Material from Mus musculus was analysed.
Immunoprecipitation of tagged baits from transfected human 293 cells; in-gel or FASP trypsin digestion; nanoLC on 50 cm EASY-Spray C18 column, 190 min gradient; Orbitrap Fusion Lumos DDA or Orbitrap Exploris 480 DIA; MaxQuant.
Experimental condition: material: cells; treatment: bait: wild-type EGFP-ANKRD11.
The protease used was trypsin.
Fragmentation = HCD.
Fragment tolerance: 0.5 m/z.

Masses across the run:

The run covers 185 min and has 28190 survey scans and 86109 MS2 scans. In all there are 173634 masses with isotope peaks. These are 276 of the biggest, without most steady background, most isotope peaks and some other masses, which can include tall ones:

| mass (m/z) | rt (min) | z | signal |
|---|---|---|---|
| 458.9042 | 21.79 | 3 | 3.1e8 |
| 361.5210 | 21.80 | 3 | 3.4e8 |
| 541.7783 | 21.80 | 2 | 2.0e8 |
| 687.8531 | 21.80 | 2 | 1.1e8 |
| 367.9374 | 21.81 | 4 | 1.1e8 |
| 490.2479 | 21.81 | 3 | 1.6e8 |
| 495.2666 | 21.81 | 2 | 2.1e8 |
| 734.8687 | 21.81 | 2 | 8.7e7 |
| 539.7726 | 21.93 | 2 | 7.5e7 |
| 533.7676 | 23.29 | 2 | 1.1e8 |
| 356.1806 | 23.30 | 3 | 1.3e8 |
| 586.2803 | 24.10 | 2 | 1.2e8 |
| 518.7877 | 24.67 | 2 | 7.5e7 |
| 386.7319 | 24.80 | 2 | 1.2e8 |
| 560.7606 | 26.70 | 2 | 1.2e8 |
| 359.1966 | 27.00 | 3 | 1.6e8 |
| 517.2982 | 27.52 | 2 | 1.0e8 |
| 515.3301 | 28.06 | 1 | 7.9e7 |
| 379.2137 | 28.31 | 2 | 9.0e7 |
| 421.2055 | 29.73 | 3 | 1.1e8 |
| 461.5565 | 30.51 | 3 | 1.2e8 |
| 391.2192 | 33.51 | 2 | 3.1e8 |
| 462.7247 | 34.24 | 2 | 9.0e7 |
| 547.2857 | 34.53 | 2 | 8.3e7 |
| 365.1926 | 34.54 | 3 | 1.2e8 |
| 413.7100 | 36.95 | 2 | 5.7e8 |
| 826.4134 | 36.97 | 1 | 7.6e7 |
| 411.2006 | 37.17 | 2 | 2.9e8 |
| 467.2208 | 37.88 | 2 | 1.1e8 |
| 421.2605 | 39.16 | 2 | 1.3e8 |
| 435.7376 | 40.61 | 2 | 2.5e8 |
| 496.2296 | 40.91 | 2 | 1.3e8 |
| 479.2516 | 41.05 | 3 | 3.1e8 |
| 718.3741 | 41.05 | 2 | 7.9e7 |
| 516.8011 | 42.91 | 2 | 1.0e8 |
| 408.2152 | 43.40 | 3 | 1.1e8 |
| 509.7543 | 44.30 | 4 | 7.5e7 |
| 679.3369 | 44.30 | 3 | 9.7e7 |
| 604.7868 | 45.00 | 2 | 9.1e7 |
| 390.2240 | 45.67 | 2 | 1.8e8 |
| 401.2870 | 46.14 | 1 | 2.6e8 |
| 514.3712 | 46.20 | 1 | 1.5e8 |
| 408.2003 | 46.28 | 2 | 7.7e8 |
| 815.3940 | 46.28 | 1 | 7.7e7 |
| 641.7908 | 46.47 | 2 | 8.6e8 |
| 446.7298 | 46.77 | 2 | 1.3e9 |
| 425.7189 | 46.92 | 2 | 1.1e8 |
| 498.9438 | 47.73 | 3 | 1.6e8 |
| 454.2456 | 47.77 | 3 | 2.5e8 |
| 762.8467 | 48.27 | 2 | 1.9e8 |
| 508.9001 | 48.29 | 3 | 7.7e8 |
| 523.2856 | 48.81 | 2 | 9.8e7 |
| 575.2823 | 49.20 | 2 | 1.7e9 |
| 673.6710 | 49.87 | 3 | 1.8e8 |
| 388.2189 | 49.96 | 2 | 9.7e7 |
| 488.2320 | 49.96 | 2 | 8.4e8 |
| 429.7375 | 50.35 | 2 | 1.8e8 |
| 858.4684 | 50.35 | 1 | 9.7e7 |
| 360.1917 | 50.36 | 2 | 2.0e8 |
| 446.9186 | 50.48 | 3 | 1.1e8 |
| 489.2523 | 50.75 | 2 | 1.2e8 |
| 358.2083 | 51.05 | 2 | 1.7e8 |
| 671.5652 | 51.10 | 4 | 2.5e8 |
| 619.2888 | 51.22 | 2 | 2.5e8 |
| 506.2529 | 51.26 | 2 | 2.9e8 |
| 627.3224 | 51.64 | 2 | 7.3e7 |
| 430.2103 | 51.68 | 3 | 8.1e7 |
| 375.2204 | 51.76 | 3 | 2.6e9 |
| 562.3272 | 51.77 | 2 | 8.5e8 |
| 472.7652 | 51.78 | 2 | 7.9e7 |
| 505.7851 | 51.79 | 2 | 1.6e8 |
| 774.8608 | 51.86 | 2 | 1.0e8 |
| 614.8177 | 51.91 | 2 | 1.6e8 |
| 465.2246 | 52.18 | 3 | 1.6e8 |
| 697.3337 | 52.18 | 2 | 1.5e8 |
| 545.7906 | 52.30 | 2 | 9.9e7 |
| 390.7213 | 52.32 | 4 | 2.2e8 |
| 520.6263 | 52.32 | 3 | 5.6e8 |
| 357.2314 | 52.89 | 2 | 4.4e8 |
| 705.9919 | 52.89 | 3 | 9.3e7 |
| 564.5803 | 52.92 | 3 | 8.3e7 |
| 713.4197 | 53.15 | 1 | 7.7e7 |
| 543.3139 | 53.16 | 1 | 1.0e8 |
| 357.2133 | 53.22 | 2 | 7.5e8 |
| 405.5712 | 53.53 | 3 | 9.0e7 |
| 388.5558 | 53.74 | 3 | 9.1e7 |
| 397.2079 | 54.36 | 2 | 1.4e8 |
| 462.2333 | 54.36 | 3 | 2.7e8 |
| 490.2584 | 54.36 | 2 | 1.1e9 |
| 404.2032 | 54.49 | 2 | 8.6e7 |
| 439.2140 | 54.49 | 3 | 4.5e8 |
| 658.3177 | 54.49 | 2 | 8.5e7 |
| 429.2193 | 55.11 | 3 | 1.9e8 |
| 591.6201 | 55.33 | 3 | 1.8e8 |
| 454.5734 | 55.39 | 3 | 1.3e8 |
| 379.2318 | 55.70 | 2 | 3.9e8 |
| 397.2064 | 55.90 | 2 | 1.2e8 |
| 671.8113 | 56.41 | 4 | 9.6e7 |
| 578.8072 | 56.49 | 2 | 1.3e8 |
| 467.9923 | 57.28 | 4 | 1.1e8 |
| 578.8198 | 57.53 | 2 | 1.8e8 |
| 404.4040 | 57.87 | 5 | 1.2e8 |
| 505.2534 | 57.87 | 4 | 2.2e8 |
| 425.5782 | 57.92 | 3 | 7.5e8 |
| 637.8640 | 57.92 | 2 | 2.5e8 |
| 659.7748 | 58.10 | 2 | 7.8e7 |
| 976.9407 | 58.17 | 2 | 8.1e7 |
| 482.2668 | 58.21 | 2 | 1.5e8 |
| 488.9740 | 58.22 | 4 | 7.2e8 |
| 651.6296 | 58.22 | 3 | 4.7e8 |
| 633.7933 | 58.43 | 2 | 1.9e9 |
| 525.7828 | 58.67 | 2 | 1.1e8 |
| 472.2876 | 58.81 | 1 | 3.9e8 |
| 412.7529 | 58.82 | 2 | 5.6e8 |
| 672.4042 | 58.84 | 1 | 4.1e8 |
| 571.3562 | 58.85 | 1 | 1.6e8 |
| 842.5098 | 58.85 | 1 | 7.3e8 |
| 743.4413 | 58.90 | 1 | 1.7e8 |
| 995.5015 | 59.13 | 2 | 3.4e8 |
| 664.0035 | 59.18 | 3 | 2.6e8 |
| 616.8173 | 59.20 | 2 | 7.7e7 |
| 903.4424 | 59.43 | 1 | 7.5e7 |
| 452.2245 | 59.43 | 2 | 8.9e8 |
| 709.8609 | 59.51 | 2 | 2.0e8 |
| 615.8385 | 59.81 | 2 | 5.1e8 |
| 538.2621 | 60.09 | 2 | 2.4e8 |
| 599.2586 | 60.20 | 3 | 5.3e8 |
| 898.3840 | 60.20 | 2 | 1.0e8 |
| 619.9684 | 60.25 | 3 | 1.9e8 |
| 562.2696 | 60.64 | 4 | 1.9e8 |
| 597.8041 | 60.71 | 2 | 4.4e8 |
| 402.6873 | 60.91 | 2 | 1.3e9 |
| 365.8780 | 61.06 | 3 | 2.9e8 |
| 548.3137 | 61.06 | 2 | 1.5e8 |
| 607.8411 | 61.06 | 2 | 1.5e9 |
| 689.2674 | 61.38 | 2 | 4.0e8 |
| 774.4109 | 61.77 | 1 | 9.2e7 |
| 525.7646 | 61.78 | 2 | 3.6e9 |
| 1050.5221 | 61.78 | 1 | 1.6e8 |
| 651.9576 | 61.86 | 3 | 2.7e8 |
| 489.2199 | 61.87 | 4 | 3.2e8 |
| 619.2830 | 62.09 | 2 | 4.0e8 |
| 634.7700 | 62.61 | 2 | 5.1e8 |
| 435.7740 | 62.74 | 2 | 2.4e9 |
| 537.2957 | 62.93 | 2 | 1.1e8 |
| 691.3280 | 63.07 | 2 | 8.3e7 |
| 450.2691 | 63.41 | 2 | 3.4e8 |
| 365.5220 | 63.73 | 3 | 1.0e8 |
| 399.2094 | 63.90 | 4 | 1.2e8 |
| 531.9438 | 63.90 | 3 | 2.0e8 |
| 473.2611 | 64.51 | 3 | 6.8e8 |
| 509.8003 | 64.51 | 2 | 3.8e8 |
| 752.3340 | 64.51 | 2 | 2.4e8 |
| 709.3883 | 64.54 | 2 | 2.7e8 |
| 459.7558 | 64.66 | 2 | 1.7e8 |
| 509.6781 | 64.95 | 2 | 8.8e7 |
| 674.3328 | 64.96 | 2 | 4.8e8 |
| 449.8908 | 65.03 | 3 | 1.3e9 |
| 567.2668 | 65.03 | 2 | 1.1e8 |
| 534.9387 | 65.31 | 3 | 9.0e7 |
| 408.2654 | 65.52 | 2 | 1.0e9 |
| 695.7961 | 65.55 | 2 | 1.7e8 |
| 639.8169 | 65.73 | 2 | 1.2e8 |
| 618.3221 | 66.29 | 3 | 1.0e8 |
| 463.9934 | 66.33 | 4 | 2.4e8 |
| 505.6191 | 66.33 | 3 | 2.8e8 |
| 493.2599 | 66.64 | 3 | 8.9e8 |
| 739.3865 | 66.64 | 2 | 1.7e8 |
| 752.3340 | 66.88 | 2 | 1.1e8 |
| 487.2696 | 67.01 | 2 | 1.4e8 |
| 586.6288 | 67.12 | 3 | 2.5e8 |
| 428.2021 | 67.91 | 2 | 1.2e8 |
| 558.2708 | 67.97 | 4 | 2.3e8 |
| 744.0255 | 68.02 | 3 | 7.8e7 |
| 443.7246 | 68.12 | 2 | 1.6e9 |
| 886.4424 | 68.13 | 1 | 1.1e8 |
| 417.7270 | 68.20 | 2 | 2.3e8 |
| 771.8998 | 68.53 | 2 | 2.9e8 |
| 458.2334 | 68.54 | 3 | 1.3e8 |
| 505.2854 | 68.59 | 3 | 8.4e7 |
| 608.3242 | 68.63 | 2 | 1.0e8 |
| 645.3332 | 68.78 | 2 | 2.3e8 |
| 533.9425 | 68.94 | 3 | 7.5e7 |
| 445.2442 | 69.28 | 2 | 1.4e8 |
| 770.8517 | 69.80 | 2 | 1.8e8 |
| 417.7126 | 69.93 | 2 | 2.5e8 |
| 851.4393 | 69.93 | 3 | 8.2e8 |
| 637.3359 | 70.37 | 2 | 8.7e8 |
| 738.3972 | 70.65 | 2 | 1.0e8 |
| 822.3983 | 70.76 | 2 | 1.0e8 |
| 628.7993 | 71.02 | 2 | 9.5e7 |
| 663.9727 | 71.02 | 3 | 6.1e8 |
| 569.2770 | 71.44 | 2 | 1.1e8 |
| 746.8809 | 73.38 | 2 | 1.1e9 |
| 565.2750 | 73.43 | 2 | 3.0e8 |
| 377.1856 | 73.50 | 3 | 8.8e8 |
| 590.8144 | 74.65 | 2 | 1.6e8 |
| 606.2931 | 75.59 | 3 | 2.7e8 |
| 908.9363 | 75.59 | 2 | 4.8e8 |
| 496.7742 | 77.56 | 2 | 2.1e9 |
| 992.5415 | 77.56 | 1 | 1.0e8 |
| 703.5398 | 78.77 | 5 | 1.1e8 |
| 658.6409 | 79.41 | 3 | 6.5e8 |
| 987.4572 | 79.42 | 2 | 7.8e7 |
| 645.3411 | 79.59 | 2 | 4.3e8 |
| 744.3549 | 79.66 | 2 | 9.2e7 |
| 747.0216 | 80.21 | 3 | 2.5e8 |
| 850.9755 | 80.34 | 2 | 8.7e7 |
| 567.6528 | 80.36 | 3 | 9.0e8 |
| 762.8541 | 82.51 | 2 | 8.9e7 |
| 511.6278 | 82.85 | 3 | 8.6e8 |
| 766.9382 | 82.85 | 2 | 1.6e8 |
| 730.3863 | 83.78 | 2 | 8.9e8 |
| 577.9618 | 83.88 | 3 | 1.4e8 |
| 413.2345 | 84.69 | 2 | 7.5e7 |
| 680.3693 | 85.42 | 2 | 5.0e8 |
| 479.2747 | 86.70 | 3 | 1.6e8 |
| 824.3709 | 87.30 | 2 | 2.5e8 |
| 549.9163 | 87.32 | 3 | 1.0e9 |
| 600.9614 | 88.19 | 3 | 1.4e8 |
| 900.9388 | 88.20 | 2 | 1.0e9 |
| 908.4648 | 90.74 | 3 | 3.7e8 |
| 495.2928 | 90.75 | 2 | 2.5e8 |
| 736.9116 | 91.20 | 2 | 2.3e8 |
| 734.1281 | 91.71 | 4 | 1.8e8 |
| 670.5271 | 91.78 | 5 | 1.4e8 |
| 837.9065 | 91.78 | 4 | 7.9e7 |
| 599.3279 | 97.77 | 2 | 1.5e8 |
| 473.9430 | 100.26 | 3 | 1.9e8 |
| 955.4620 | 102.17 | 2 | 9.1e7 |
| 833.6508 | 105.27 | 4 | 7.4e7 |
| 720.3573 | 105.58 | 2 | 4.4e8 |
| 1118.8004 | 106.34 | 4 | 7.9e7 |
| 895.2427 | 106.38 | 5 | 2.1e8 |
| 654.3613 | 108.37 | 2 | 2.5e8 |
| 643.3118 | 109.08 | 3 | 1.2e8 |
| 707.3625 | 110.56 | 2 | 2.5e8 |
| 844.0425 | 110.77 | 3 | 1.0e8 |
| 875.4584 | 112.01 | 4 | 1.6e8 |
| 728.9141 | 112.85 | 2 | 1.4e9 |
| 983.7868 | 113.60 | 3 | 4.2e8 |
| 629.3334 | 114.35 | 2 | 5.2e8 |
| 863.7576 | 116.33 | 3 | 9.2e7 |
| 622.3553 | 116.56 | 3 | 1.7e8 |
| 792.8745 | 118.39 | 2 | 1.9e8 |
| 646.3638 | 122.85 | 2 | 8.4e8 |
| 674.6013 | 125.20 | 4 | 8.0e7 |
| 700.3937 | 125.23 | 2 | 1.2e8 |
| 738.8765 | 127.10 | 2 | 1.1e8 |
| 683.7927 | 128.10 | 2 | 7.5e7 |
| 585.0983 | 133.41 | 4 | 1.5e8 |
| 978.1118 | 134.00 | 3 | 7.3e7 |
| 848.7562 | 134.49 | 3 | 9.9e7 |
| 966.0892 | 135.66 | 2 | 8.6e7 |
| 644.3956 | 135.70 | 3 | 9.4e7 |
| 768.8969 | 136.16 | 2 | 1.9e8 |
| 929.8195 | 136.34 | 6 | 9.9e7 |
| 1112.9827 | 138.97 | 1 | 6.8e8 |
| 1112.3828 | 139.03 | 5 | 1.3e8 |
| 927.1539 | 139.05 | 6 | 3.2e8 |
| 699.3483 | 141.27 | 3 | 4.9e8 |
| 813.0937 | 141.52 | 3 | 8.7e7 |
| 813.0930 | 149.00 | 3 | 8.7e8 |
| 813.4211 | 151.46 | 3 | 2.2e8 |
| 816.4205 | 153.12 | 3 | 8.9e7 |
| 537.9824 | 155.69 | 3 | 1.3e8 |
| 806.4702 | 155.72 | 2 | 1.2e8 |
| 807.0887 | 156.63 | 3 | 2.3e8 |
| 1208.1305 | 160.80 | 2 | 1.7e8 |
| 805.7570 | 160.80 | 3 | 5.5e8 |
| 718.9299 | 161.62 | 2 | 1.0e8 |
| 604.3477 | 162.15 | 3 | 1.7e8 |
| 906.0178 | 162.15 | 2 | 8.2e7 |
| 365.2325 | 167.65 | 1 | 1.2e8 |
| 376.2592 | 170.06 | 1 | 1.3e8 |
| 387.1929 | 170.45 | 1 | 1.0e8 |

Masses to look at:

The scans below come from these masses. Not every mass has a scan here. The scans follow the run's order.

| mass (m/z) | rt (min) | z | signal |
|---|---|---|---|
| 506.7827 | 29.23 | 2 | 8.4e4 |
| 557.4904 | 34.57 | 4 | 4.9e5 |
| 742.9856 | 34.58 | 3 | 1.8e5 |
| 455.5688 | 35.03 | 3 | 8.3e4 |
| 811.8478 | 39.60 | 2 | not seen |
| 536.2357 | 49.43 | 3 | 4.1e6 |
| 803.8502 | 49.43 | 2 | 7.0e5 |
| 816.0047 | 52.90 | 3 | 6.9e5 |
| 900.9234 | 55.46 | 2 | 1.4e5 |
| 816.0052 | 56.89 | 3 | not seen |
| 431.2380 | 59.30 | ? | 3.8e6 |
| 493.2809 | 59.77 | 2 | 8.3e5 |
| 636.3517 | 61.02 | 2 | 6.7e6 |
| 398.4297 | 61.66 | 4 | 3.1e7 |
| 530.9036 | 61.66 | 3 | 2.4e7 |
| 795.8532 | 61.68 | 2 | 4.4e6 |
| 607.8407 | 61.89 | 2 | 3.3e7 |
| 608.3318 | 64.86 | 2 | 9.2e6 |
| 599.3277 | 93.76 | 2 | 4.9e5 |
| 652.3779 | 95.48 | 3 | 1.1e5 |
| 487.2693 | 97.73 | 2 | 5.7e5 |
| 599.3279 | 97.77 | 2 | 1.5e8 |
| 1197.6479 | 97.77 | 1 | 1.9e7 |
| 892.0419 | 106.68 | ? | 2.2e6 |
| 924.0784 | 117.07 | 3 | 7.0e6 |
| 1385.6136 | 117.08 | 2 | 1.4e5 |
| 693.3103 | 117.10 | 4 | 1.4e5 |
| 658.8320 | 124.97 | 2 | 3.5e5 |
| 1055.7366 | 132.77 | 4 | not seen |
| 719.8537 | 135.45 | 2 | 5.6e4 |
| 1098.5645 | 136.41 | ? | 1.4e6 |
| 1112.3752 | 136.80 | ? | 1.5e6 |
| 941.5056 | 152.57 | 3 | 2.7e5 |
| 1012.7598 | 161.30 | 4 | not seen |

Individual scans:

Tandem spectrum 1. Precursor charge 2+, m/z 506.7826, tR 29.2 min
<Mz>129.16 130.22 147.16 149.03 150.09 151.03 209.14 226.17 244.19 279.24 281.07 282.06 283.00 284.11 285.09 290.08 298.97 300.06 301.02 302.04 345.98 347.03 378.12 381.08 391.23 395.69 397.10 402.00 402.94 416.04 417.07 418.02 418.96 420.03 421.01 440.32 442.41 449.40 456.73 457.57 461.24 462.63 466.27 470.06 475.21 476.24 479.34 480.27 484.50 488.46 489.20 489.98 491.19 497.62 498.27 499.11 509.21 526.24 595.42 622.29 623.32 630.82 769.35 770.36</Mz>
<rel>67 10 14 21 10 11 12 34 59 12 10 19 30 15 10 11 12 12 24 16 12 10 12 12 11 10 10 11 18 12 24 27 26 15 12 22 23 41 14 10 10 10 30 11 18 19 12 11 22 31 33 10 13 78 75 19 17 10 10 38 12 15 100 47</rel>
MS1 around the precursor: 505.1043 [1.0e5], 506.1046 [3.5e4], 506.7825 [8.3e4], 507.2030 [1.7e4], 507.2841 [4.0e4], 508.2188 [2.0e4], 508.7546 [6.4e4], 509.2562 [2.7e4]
Identified fragments:
- y1, 147.16
- y3, 381.08
- y4, 509.21
- y5, 622.29
- y6, 769.35
- y7^2, 449.40
- b3, 391.23
- y1-H2O, 129.16
- b2-H2O or y2-H2O, 226.17
- y2 or b2, 244.19
- p-H2O^2, 497.62
- y5 M+1, 623.32
- y6 M+1, 770.36
Proposed peptide: DKFIQHPK, secure, 99%

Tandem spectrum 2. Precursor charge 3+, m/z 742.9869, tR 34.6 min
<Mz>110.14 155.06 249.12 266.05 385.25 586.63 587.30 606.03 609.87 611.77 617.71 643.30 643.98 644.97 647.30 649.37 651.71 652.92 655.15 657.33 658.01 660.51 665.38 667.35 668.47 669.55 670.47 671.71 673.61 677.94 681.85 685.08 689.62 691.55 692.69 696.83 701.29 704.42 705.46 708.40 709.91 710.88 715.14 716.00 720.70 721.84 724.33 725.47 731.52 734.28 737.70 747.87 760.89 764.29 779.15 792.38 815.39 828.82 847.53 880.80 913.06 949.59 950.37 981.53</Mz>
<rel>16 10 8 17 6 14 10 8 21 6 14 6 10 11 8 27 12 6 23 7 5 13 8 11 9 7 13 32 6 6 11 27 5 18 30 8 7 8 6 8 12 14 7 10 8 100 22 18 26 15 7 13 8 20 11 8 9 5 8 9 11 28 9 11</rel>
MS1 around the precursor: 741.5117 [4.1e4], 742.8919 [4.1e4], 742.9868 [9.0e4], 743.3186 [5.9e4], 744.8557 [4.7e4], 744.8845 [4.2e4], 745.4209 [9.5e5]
Identified fragments:
- y5, 708.40
- y13^2, 847.53
- y14^2, 913.06
- y15^2, 981.53
- b2, 266.05
- b9^2, 586.63
- b2-NH3, 249.12
- b3-H2O, 385.25
- b11-H2O^2, 716.00
- y12^2 or y6, 779.15
- imm H, 110.14
Proposed peptide: HQHMHDRDDLYAEQM(+15.99)ER, secure, 98%

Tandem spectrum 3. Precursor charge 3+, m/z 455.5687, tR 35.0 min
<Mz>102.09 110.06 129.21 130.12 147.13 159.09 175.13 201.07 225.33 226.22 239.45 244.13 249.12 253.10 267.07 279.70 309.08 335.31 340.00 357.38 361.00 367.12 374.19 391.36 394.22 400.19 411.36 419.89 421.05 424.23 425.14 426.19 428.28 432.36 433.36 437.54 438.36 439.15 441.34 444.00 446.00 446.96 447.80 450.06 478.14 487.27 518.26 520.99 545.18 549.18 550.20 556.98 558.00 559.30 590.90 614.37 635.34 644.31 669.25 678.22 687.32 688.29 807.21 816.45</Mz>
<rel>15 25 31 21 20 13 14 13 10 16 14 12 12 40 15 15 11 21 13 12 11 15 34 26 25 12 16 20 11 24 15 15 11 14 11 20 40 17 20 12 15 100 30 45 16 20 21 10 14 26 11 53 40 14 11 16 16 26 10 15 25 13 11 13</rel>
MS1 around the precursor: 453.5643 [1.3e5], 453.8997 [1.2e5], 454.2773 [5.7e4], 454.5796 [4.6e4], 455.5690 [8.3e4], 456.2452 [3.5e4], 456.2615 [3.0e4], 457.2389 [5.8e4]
Identified fragments:
- y1, 175.13
- y3, 374.19
- y4, 487.27
- y6, 687.32
- y7, 816.45
- y10^2, 556.98
- y11^2, 614.37
- b2, 253.10
- b4, 478.14
- b5, 549.18
- b6, 678.22
- b7, 807.21
- imm H, 110.06
- b5 M+1, 550.20
- y6 M+1, 688.29
Proposed peptide: HDPQAEEALAKR, secure, 99%

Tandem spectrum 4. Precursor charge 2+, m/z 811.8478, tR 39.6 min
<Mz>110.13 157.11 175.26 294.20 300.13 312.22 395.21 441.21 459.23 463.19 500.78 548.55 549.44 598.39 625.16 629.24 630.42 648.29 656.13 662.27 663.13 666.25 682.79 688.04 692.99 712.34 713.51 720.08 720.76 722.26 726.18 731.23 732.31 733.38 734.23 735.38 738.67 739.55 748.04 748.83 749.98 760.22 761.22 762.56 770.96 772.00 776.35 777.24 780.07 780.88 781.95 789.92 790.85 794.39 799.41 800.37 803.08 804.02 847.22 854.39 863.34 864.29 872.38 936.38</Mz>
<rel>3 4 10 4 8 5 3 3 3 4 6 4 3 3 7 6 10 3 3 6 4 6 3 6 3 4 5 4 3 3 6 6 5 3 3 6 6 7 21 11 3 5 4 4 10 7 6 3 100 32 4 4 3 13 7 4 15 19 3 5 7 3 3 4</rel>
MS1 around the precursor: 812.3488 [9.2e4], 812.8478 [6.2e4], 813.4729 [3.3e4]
Identified fragments:
- y1, 175.26
- y2, 312.22
- y3, 459.23
- y5, 629.24
- y7, 863.34
- y10^2, 662.27
- b3, 300.13
- b4, 463.19
- b6, 760.22
- b7, 847.22
- y2-H2O, 294.20
- y3-H2O, 441.21
- p-H2O^2, 803.08
- imm H, 110.13
- y7 M+1, 864.29
Proposed peptide: ALDYC(+57.02)HSM(+15.99)GIM(+15.99)HR, secure, 99%

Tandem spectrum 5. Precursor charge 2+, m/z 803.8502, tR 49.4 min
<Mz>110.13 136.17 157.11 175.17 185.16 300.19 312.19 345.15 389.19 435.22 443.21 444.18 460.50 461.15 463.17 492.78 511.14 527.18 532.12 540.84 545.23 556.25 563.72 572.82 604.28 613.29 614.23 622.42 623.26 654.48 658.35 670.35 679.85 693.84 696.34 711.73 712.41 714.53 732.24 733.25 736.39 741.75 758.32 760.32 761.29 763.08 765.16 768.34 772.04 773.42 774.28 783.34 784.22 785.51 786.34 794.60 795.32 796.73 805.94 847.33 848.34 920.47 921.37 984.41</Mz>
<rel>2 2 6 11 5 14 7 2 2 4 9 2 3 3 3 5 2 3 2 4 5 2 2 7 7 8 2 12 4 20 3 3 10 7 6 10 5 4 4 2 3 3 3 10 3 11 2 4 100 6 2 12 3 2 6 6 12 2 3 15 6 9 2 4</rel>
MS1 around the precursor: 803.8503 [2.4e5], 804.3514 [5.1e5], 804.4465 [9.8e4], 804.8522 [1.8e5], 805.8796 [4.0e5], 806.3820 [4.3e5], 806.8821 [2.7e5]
Compared with scan 4, this peptide measures about 16.00 Da lighter. Recurring here: that scan's b3, b4, y1 and y2. Shifted by that mass, divided by the ion's charge: that scan's y3 to 443.21, y5 to 613.29, y10^2 to 654.48.
Identified fragments:
- y1, 175.17
- y2, 312.19
- y3, 443.21
- y4, 556.25
- y5, 613.29
- y8, 984.41
- y10^2, 654.48
- y11^2, 711.73
- y12^2, 768.34
- b2, 185.16
- b3, 300.19
- b4, 463.17
- b5, 623.26
- a4, 435.22
- y6 or b6, 760.32
- b7 or y7, 847.33
- imm H, 110.13
- imm Y, 136.17
- y3 M+1, 444.18
- y5 M+1, 614.23
Proposed peptide: ALDYC(+57.02)HSM(+15.99)GIMHR, secure, 99%

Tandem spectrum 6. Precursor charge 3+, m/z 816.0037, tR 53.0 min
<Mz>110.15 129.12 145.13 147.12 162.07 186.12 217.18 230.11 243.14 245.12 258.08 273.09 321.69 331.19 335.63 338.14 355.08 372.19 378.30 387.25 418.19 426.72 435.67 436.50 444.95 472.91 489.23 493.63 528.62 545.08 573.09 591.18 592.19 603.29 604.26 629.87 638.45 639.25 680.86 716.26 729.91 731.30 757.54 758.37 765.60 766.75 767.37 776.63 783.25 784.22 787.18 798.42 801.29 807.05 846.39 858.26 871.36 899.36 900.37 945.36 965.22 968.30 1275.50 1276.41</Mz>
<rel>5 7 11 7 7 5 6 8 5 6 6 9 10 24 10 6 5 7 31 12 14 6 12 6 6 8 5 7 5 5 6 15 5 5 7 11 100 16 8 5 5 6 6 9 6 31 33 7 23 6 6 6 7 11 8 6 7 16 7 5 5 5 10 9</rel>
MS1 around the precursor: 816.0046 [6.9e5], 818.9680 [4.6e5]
Identified fragments:
- y1, 147.12
- y3, 331.19
- y4, 418.19
- y5, 489.23
- y5^2, 245.12
- y6, 603.29
- y8, 846.39
- y12, 1275.50
- y12^2, 638.45
- b3, 338.14
- b8, 899.36
- b16^2, 858.26
- y1-H2O, 129.12
- y2-NH3, 217.18
- b6-H3PO4, 591.18
- b9-H2O, 968.30
- b9-H3PO4^2, 444.95
- b10-H3PO4, 945.36
- a7, 758.37
- p-H3PO4^3, 783.25
- b6-H3PO4 M+1, 592.19
- b8 M+1, 900.37
- y12 M+1, 1276.41
Proposed peptide: HEAPS(+79.97)SPISGQPC(+57.02)GDDQNASPSK, uncertain, 60% or HEAPSS(+79.97)PLSGQPC(+57.02)GDDQNASPSK, outside chance, 25% or HEAPS(+79.97)SPLSGQPC(+57.02)GDDQNASPSK, outside chance, 10%

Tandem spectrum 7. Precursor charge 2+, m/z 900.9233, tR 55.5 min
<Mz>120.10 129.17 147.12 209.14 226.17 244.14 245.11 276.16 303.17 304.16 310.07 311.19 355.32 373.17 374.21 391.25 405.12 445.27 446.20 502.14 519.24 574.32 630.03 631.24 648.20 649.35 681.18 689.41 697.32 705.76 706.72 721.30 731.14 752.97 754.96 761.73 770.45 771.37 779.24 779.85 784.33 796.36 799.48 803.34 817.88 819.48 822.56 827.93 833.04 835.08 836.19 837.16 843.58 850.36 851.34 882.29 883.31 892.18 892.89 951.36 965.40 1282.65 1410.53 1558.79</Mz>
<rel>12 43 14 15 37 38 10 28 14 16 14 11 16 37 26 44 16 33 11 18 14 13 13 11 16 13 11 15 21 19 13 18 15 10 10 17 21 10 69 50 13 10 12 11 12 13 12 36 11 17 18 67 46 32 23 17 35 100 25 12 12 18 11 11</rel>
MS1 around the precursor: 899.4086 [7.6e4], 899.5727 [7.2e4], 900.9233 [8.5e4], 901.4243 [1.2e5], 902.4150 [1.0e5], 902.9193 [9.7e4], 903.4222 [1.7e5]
Identified fragments:
- y1, 147.12
- y2, 303.17
- y4, 445.27
- y5, 574.32
- y7, 850.36
- y8, 965.40
- y11, 1282.65
- y13^2, 779.24
- y14^2, 843.58
- b2, 244.14
- b3, 391.25
- b4, 519.24
- b5, 648.20
- b7, 836.19
- b8, 951.36
- b14^2, 827.93
- y1-H2O, 129.17
- b2-H2O, 226.17
- b3-H2O, 373.17
- b4-NH3, 502.14
- b6-H2O, 731.14
- y6 or a6, 721.30
- y12 or b12-NH3, 1410.53
- p-H2O^2, 892.18
- imm F, 120.10
- y4 M+1, 446.20
Proposed peptide: DKFQETSDEFEAARK, secure, 99%

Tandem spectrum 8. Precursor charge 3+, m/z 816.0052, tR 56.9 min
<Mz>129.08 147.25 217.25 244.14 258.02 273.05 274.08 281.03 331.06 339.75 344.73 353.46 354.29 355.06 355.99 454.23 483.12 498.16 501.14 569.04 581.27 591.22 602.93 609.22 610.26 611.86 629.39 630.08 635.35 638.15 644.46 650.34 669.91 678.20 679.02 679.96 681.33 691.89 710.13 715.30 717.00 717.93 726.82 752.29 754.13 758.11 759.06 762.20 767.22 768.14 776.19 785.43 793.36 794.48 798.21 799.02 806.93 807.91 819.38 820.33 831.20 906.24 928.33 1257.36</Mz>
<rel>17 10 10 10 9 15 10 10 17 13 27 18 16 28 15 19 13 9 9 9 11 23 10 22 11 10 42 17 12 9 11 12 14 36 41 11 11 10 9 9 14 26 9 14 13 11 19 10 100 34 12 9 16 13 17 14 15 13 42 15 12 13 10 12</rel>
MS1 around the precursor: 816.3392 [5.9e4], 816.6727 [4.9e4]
Identified fragments:
- y1, 147.25
- y3, 331.06
- y4, 498.16
- y5, 569.04
- y11^2, 630.08
- y12^2, 678.20
- b6, 609.22
- b8, 819.38
- b9, 906.24
- y1-H2O, 129.08
- y7-H2O, 793.36
- b6-H2O, 591.22
- b6 M+1, 610.26
- b8 M+1, 820.33
Proposed peptide: HEAPSSPISGQPC(+57.02)GDDQNAS(+79.97)PSK, probable, 85% or HEAPSSPLSGQPC(+57.02)GDDQNAS(+79.97)PSK, outside chance, 15%

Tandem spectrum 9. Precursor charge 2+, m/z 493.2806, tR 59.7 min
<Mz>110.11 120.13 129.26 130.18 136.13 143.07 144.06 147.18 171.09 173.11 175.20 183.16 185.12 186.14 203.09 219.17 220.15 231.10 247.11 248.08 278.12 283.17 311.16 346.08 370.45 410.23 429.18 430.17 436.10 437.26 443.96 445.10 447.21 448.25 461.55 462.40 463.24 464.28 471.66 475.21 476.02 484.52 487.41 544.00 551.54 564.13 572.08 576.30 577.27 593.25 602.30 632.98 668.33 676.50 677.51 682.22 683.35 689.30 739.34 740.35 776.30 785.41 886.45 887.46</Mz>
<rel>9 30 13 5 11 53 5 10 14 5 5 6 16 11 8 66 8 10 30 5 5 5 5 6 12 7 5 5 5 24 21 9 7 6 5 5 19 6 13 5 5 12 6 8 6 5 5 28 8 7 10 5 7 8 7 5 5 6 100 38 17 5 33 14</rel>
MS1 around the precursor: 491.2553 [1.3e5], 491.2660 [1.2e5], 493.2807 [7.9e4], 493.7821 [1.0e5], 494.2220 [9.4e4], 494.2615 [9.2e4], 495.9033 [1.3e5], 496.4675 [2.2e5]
Identified fragments:
- y1, 147.18
- y2, 278.12
- y3, 463.24
- y4, 576.30
- y5, 739.34
- y5^2, 370.45
- y6, 886.45
- y6^2, 443.96
- b2, 247.11
- b3, 410.23
- a2, 219.17
- p-H2O^2, 484.52
- imm F, 120.13
- imm Y, 136.13
- y3 M+1, 464.28
- y4 M+1, 577.27
- y5 M+1, 740.35
- y6 M+1, 887.46
Proposed peptide: VFYLK(+57.02)MK, favoured, 75%

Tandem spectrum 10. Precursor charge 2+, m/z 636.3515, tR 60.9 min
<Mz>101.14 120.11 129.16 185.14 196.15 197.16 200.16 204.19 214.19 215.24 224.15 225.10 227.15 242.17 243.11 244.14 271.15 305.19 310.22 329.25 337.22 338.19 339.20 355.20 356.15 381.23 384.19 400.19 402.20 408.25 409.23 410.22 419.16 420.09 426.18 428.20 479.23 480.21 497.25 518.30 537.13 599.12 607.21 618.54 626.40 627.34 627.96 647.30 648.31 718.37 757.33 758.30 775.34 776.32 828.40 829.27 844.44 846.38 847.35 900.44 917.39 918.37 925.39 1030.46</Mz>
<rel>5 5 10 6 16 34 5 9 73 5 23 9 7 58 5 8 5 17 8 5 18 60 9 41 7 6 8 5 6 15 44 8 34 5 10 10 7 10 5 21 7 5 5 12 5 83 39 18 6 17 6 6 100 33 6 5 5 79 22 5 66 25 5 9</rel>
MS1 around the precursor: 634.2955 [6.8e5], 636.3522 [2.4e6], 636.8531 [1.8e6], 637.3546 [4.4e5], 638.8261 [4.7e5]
Identified fragments: none made
Proposed peptide: no confident match

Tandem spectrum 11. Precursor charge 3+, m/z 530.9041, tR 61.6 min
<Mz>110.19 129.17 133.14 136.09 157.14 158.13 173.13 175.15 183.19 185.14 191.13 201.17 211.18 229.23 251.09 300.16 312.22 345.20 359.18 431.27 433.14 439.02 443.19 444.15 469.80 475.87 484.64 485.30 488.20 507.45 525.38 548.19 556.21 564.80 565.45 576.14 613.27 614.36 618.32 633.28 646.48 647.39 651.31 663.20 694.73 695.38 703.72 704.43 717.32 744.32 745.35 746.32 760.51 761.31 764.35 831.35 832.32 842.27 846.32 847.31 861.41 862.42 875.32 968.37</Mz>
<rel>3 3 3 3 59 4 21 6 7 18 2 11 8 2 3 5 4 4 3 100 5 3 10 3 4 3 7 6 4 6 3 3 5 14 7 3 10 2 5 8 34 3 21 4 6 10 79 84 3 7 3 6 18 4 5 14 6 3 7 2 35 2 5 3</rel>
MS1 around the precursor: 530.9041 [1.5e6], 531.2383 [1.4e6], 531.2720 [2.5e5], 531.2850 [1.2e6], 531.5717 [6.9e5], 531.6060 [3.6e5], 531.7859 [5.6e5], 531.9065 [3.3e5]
Against scan 5, this peptide measures about 16.00 Da lighter. Shared peaks include that scan's b2, b3, y1, y2, y3 and y5. Shifted by that mass, divided by the ion's charge: that scan's y8 to 968.37, y10^2 to 646.48, y11^2 to 703.72, y12^2 to 760.51.
Identified fragments:
- y1, 175.15
- y2, 312.22
- y3, 443.19
- y5, 613.27
- y6, 744.32
- y7, 831.35
- y8, 968.37
- y9^2, 564.80
- y10^2, 646.48
- y10^3, 431.27
- y11^2, 703.72
- y12^2, 760.51
- b2, 185.14
- b3, 300.16
- a2, 157.14
- imm H, 110.19
- imm Y, 136.09
- y3 M+1, 444.15
- y5 M+1, 614.36
- y6 M+1, 745.35
- y7 M+1, 832.32
Proposed peptide: ALDYC(+57.02)HSMGIMHR, secure, 99%

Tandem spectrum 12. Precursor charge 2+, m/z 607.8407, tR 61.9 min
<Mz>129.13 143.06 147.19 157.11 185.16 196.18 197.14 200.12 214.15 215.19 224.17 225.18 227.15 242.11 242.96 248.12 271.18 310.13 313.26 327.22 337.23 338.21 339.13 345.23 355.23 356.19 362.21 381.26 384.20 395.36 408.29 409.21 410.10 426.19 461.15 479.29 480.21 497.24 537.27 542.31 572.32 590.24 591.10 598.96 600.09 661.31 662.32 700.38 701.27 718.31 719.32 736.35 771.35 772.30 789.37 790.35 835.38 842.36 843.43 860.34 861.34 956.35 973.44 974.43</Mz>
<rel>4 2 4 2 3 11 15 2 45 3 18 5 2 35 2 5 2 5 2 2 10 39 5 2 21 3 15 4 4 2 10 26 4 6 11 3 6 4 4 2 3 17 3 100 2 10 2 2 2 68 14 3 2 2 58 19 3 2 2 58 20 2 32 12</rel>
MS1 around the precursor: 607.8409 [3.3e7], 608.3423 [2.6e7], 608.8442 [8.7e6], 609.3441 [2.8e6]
Identified fragments:
- y1, 147.19
- y2, 248.12
- y3, 362.21
- y4, 461.15
- y5, 590.24
- y6, 661.31
- y7, 718.31
- y8, 789.37
- y9, 860.34
- y10, 973.44
- b2, 242.11
- b3, 355.23
- b4, 426.19
- b5, 497.24
- y1-H2O, 129.13
- y5-H2O, 572.32
- y7-H2O, 700.38
- y8-H2O, 771.35
- y9-H2O, 842.36
- b2-H2O, 224.17
- b3-H2O, 337.23
- b3-NH3, 338.21
- b4-H2O, 408.29
- b4-NH3, 409.21
- b5-H2O, 479.29
- b5-NH3, 480.21
- b6-NH3, 537.27
- b8-H2O, 736.35
- b9-H2O, 835.38
- a2, 214.15
- a3, 327.22
- p-H2O^2, 598.96
- b3 M+1, 356.19
- b4-NH3 M+1, 410.10
- y5 M+1, 591.10
- y6 M+1, 662.32
- y7 M+1, 719.32
- y8 M+1, 790.35
- y9 M+1, 861.34
- y10 M+1, 974.43
Proposed peptide: QLLAAGAEVNTK, secure, 99%

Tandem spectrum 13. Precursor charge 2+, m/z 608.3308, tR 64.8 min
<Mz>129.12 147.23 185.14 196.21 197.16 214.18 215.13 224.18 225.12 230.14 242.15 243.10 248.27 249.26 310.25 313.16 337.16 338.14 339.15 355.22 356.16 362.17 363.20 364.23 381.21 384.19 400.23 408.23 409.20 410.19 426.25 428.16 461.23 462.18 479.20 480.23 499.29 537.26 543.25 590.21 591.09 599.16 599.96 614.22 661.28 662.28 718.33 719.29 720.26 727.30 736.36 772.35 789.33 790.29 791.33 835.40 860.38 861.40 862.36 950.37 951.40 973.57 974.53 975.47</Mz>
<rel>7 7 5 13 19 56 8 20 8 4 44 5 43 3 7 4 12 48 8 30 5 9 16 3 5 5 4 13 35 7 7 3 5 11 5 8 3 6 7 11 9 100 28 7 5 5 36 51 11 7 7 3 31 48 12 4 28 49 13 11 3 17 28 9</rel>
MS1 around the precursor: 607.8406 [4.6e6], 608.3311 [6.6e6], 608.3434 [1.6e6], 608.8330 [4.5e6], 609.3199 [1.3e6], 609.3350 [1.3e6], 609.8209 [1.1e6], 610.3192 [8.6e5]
Against scan 12, the neutral mass is about 0.98 Da heavier. Shared peaks include scan 12's b2, b3, b4, y1 and y2.
Identified fragments:
- y1, 147.23
- y2, 248.27
- y3, 363.20
- y4, 462.18
- y6, 662.28
- y7, 719.29
- y8, 790.29
- y9, 861.40
- y10, 974.53
- b2, 242.15
- b3, 355.22
- b4, 426.25
- y1-H2O, 129.12
- y2-H2O, 230.14
- y8-H2O, 772.35
- b2-H2O, 224.18
- b3-H2O, 337.16
- b3-NH3, 338.14
- b4-H2O, 408.23
- b4-NH3, 409.20
- b5-NH3, 480.23
- b6-NH3, 537.26
- b8-H2O, 736.36
- b9-H2O, 835.40
- a2, 214.18
- p-H2O^2, 599.16
- b3 M+1, 356.16
- y3 M+1, 364.23
- b4-NH3 M+1, 410.19
- y7 M+1, 720.26
- y8 M+1, 791.33
- y9 M+1, 862.36
- y10 M+1, 975.47
Proposed peptide: QLLAAGAEVN(+0.98)TK, secure, 99%

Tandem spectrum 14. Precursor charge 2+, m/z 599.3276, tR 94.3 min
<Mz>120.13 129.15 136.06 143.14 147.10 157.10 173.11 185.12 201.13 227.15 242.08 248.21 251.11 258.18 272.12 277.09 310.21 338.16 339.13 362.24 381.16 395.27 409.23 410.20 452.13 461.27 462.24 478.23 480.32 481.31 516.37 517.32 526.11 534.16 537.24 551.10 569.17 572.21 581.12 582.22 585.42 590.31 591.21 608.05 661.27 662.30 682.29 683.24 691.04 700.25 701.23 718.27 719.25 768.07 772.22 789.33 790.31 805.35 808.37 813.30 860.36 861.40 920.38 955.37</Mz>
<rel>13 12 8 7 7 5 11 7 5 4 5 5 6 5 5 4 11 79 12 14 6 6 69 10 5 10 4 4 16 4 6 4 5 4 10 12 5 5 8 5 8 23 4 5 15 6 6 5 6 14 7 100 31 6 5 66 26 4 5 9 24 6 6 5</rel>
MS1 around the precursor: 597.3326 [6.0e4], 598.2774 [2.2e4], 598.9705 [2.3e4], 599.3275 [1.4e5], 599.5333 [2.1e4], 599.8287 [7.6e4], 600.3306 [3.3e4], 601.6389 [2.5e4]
Against scan 12, the neutral mass is about 17.03 Da lighter. Recurring here: scan 12's y1, y2, y3, y4, y6, y7, y8 and y9. Shifted by that mass: that scan's b3 to 338.16, b4 to 409.23, b5 to 480.32.
Identified fragments:
- y1, 147.10
- y2, 248.21
- y3, 362.24
- y4, 461.27
- y6, 661.27
- y7, 718.27
- y8, 789.33
- y8^2, 395.27
- y9, 860.36
- b3, 338.16
- b4, 409.23
- b5, 480.32
- b6, 537.24
- y1-H2O, 129.15
- y5-H2O, 572.21
- y7-H2O, 700.25
- a3, 310.21
- a4, 381.16
- a9, 808.37
- b4 M+1, 410.20
- b5 M+1, 481.31
- y6 M+1, 662.30
- y7 M+1, 719.25
- y8 M+1, 790.31
- y9 M+1, 861.40
Proposed peptide: (-17.03)-QLLAAGAEVNTK, secure, 99%

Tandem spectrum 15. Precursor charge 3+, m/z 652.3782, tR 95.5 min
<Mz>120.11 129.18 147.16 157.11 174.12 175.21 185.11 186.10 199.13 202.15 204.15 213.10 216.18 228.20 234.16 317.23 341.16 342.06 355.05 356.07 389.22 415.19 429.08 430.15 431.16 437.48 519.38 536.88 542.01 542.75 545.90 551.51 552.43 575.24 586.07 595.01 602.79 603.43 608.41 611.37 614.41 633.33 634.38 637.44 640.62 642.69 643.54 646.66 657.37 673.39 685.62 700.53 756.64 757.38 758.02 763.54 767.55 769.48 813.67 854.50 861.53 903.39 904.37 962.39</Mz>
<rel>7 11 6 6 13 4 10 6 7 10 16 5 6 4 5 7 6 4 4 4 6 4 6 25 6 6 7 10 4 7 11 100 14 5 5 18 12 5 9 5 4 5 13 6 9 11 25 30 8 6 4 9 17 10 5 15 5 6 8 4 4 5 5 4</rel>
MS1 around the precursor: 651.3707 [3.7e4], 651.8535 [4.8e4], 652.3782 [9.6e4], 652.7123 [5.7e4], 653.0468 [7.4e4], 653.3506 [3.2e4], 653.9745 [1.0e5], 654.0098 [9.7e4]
Identified fragments:
- y1, 147.16
- y2, 234.16
- y4, 430.15
- y6, 673.39
- y10^2, 551.51
- y12^2, 700.53
- y13^2, 757.38
- y14^2, 813.67
- b8, 854.50
- b14^2, 763.54
- y1-H2O, 129.18
- p-H2O^3, 646.66
- y4 M+1, 431.16
Proposed peptide: GGTNIIK(+57.02)LIDTVKDPVSK, favoured, 70%

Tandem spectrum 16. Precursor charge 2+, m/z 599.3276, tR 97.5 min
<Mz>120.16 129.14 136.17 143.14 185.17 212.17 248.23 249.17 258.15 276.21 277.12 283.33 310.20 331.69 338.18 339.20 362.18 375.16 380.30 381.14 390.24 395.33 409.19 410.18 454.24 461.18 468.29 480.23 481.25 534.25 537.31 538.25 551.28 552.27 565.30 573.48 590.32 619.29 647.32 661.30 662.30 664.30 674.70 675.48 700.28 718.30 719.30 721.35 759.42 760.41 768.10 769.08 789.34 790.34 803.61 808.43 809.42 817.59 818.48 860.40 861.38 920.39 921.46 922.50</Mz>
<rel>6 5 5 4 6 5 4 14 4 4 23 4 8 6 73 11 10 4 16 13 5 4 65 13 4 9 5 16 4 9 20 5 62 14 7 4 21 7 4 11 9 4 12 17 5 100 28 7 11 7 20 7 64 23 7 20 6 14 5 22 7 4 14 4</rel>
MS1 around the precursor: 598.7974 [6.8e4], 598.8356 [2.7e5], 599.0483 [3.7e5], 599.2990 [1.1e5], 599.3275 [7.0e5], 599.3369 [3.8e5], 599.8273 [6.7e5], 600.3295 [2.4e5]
Same precursor as scan 14, but 3 min later. The peaks in common include that scan's y2, y3, y4, y6, y7, y8, y8^2 and y9.
Identified fragments:
- y2, 248.23
- y3, 362.18
- y4, 461.18
- y6, 661.30
- y7, 718.30
- y8, 789.34
- y8^2, 395.33
- y9, 860.40
- b3, 338.18
- b4, 409.19
- b5, 480.23
- b6, 537.31
- y1-H2O, 129.14
- y7-H2O, 700.28
- a3, 310.20
- a9, 808.43
- b4 M+1, 410.18
- b5 M+1, 481.25
- b6 M+1, 538.25
- y8 M+1, 790.34
- y9 M+1, 861.38
Proposed peptide: (-17.03)-QLLAAGAEVNTK, secure, 99%

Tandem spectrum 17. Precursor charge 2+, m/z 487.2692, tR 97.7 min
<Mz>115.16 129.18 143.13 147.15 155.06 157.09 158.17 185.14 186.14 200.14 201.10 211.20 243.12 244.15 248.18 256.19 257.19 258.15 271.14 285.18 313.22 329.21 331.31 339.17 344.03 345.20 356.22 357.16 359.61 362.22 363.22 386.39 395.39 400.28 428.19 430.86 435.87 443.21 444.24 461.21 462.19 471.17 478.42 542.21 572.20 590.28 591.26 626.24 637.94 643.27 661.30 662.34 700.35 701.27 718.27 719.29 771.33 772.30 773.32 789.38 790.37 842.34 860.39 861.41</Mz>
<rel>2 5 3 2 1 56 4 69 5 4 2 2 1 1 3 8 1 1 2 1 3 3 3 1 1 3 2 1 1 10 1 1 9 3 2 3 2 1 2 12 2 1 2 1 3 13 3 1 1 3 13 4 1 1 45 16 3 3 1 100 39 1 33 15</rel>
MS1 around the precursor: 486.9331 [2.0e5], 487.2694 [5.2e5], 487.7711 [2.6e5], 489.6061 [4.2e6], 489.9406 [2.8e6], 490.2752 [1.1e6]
Compared with scan 12, the neutral mass is about 241.14 Da lighter. Recurring here: scan 12's y2, y3, y4, y5, y6, y7, y8 and y9. Shifted by that mass: that scan's b4 to 185.14 (b2 here), b5 to 256.19 (b3 here).
Identified fragments:
- y2, 248.18
- y3, 362.22
- y4, 461.21
- y5, 590.28
- y6, 661.30
- y6^2, 331.31
- y7, 718.27
- y8, 789.38
- y8^2, 395.39
- y9, 860.39
- y9^2, 430.86
- b2, 185.14
- b3, 256.19
- b4, 313.22
- y3-NH3, 345.20
- y5-H2O, 572.20
- y6-H2O, 643.27
- y8-H2O, 771.33
- y8-NH3, 772.30
- a2, 157.09
- p-H2O^2, 478.42
- y3 M+1, 363.22
- y4 M+1, 462.19
- y5 M+1, 591.26
- y6 M+1, 662.34
- y7 M+1, 719.29
- y8-NH3 M+1, 773.32
- y8 M+1, 790.37
- y9 M+1, 861.41
Proposed peptide: LAAGAEVNTK, secure, 99%

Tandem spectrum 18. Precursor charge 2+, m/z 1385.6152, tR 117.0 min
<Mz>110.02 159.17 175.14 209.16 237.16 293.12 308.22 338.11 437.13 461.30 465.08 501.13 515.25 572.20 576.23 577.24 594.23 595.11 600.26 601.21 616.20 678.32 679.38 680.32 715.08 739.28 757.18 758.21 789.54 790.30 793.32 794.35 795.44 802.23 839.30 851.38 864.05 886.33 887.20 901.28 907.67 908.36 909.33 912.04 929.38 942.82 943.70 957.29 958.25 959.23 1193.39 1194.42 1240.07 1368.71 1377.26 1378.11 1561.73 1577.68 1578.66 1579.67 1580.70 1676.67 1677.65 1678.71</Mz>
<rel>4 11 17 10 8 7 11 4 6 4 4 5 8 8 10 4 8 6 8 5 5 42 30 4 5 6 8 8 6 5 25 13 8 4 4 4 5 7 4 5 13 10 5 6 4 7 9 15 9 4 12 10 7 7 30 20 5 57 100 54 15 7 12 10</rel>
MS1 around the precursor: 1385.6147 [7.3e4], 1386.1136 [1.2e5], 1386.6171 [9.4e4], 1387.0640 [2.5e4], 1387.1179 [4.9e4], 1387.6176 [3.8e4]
Identified fragments:
- y1, 175.14
- y4, 515.25
- y5, 678.32
- y6, 793.32
- y7, 908.36
- y13, 1577.68
- y13^2, 789.54
- y14, 1676.67
- y15^2, 907.67
- y16^2, 942.82
- b2, 293.12
- b4, 594.23
- b5, 757.18
- b6, 886.33
- b7, 957.29
- b9, 1193.39
- b4-H2O, 576.23
- b5-H2O, 739.28
- a7, 929.38
- imm H, 110.02
- imm W, 159.17
- b4-H2O M+1, 577.24
- y6 M+1, 794.35
- b6 M+1, 887.20
- y7 M+1, 909.33
- b7 M+1, 958.25
- b9 M+1, 1194.42
Proposed peptide: EYWDYEAHVPSWGNQDDYQLVR, secure, 98%

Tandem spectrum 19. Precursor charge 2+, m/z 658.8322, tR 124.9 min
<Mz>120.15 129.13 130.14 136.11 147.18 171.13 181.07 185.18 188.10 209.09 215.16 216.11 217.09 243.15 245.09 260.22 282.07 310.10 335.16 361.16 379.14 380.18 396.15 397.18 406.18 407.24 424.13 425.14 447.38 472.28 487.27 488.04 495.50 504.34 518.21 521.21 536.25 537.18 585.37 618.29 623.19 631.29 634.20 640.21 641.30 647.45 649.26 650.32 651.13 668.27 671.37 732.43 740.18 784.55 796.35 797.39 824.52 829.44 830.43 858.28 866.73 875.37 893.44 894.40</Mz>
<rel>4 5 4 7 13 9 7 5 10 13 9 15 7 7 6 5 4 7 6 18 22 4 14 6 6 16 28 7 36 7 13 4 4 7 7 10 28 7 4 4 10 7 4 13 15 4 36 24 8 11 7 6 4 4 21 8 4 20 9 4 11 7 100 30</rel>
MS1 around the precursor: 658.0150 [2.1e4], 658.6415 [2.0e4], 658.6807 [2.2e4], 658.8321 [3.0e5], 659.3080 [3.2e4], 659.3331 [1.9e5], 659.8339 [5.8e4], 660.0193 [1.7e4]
Identified fragments:
- y1, 147.18
- y2, 260.22
- y3, 407.24
- y4, 536.25
- y5, 649.26
- y6, 796.35
- y7, 893.44
- y7^2, 447.38
- b2, 209.09
- b3, 310.10
- b4, 424.13
- b5, 521.21
- b6, 668.27
- y1-H2O, 129.13
- y2-NH3, 243.15
- y4-H2O, 518.21
- y5-H2O, 631.29
- y7-H2O, 875.37
- b4-H2O, 406.18
- a2, 181.07
- a3, 282.07
- a4, 396.15
- imm F, 120.15
- b4 M+1, 425.14
- y4 M+1, 537.18
- y6 M+1, 797.39
- y7 M+1, 894.40
Proposed peptide: (-17.03)-QPTNPFLEM(+15.99)IK, secure, 99%

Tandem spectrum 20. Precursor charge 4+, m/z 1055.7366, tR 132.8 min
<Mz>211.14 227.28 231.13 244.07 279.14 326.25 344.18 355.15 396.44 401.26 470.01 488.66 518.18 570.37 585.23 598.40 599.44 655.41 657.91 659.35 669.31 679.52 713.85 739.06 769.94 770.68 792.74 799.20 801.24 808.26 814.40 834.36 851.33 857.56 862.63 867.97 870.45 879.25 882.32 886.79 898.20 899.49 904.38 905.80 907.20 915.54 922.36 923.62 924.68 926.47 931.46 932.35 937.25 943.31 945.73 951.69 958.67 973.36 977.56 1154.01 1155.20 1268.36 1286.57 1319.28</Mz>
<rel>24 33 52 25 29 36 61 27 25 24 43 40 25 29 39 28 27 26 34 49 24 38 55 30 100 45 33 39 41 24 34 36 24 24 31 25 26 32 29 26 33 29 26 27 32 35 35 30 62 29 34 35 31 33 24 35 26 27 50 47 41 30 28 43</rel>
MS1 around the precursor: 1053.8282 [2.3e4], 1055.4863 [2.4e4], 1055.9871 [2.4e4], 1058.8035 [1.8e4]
Identified fragments: none made
Proposed peptide: none found

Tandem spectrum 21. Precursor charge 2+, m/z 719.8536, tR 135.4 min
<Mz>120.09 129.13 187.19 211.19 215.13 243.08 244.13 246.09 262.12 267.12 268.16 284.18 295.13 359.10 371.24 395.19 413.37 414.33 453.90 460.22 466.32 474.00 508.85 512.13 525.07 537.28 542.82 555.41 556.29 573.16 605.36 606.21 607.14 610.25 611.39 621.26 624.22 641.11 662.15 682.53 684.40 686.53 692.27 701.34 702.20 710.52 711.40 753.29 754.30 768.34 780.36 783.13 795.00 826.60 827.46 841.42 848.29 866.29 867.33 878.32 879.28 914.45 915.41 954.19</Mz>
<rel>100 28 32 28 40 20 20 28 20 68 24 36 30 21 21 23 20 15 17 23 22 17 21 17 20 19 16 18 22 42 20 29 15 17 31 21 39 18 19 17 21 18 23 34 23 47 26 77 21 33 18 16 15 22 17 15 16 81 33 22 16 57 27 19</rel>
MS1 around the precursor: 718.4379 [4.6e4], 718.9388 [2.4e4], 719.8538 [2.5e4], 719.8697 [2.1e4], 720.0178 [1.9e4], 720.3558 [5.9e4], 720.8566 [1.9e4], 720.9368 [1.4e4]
Identified fragments:
- y2, 262.12
- y4, 466.32
- y5, 537.28
- y6, 624.22
- y7, 753.29
- y8, 866.29
- b2, 215.13
- b4, 460.22
- b5, 573.16
- y2-H2O, 244.13
- y6-H2O, 606.21
- b5-NH3, 556.29
- a2, 187.19
- p-H2O^2, 710.52
- imm F, 120.09
- y6-H2O M+1, 607.14
- y7 M+1, 754.30
- y8 M+1, 867.33
Proposed peptide: DVMNLLESAGFSR, secure, 99%

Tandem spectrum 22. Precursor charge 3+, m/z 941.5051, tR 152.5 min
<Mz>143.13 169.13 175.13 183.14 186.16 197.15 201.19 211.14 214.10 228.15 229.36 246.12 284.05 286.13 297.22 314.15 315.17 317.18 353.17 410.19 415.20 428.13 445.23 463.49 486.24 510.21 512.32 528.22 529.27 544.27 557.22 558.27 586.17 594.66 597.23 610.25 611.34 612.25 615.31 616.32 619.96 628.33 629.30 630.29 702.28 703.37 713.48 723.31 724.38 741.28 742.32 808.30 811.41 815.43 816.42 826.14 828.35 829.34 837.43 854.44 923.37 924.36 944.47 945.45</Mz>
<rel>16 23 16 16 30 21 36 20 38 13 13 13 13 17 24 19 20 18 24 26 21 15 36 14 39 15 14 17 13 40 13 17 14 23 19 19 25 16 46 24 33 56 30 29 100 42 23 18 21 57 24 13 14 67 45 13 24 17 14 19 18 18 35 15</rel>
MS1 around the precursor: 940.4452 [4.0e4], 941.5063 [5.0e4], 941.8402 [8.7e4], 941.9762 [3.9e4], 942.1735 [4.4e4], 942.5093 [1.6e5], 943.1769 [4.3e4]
Identified fragments:
- y1, 175.13
- y2, 246.12
- y3, 317.18
- y4, 445.23
- y5, 544.27
- y6, 615.31
- y7, 702.28
- y8, 815.43
- y12^2, 619.96
- y16^2, 828.35
- b2, 214.10
- b3, 315.17
- b5, 557.22
- b6, 628.33
- b7, 741.28
- b8, 854.44
- y2-H2O, 228.15
- b4-H2O, 410.19
- b6-H2O, 610.25
- b7-NH3, 724.38
- b8-NH3, 837.43
- a2, 186.16
- y6 M+1, 616.32
- b6 M+1, 629.30
- y7 M+1, 703.37
- b7 M+1, 742.32
- y8 M+1, 816.42
Proposed peptide: NVTLEAILQNATSDNPVVQLSAVQAAR, secure, 99%

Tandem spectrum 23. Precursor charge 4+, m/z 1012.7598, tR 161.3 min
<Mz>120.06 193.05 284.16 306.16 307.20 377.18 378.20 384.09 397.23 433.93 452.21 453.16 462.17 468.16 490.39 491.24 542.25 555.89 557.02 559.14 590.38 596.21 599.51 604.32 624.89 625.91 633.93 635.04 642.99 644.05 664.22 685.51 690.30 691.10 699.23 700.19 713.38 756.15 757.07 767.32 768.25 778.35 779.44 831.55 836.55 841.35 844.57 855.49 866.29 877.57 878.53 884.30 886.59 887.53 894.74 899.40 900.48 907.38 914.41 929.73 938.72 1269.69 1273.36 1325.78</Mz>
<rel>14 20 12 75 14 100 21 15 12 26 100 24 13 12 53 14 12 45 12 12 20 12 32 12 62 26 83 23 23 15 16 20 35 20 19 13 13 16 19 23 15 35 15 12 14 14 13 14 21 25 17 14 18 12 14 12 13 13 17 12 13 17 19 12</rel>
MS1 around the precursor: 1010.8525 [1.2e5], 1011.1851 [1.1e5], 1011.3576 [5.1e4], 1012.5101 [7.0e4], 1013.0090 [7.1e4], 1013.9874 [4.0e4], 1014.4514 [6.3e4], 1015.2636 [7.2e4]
Identified fragments:
- y2, 284.16
- y4, 452.21
- y6, 664.22
- y7, 778.35
- y8, 877.57
- y17^2, 938.72
- y24^2, 1325.78
- y24^3, 884.30
- b3, 384.09
- b7, 866.29
- b7^2, 433.93
- b8^2, 490.39
- b9^2, 555.89
- b10^2, 599.51
- b11^2, 642.99
- b12^2, 699.23
- b13^2, 756.15
- b15^2, 900.48
- y4 M+1, 453.16
- y7 M+1, 779.44
- y8 M+1, 878.53
Proposed peptide: VHM(+15.99)HMVDLMSSIIC(+57.02)EGDTVSQELLDTVLVNLVPAHK via the M+1 peak, favoured, 70% or VHMHM(+15.99)VDLMSSIIC(+57.02)EGDTVSQELLDTVLVNLVPAHK via the M+1 peak, outside chance, 25%

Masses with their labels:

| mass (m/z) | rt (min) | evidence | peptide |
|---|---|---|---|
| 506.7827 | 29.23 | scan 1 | DKFIQHPK |
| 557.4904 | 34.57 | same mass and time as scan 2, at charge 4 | HQHMHDRDDLYAEQM(+15.99)ER |
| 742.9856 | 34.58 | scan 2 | HQHMHDRDDLYAEQM(+15.99)ER |
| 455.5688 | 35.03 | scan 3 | HDPQAEEALAKR |
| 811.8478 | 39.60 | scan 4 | ALDYC(+57.02)HSM(+15.99)GIM(+15.99)HR |
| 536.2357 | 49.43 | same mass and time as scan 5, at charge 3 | ALDYC(+57.02)HSM(+15.99)GIMHR |
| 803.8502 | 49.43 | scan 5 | ALDYC(+57.02)HSM(+15.99)GIMHR |
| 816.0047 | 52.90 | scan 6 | HEAPS(+79.97)SPISGQPC(+57.02)GDDQNASPSK (site uncertain) |
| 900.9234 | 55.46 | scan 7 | DKFQETSDEFEAARK |
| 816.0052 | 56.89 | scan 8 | HEAPSSPISGQPC(+57.02)GDDQNAS(+79.97)PSK |
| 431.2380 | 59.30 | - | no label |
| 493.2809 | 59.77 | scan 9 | VFYLK(+57.02)MK (uncertain) |
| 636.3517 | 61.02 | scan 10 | no label |
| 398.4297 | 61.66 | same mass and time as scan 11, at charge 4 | ALDYC(+57.02)HSMGIMHR |
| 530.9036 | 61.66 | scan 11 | ALDYC(+57.02)HSMGIMHR |
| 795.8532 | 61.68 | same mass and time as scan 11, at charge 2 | ALDYC(+57.02)HSMGIMHR |
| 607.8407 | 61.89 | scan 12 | QLLAAGAEVNTK |
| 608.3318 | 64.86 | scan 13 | QLLAAGAEVN(+0.98)TK |
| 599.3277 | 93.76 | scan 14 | (-17.03)-QLLAAGAEVNTK |
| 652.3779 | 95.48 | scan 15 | GGTNIIK(+57.02)LIDTVKDPVSK (uncertain) |
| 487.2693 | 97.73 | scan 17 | LAAGAEVNTK |
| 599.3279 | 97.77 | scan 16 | (-17.03)-QLLAAGAEVNTK |
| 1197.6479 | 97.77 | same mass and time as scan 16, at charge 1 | (-17.03)-QLLAAGAEVNTK |
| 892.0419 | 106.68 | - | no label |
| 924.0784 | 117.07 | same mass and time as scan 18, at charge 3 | EYWDYEAHVPSWGNQDDYQLVR |
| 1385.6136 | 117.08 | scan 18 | EYWDYEAHVPSWGNQDDYQLVR |
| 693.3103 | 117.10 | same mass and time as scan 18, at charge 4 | EYWDYEAHVPSWGNQDDYQLVR |
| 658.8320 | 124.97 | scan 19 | (-17.03)-QPTNPFLEM(+15.99)IK |
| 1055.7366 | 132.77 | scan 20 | no label |
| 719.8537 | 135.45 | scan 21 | DVMNLLESAGFSR |
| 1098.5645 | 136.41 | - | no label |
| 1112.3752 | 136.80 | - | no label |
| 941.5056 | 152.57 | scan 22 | NVTLEAILQNATSDNPVVQLSAVQAAR |
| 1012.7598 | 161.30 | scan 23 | VHM(+15.99)HMVDLMSSIIC(+57.02)EGDTVSQELLDTVLVNLVPAHK via the M+1 peak (site uncertain) |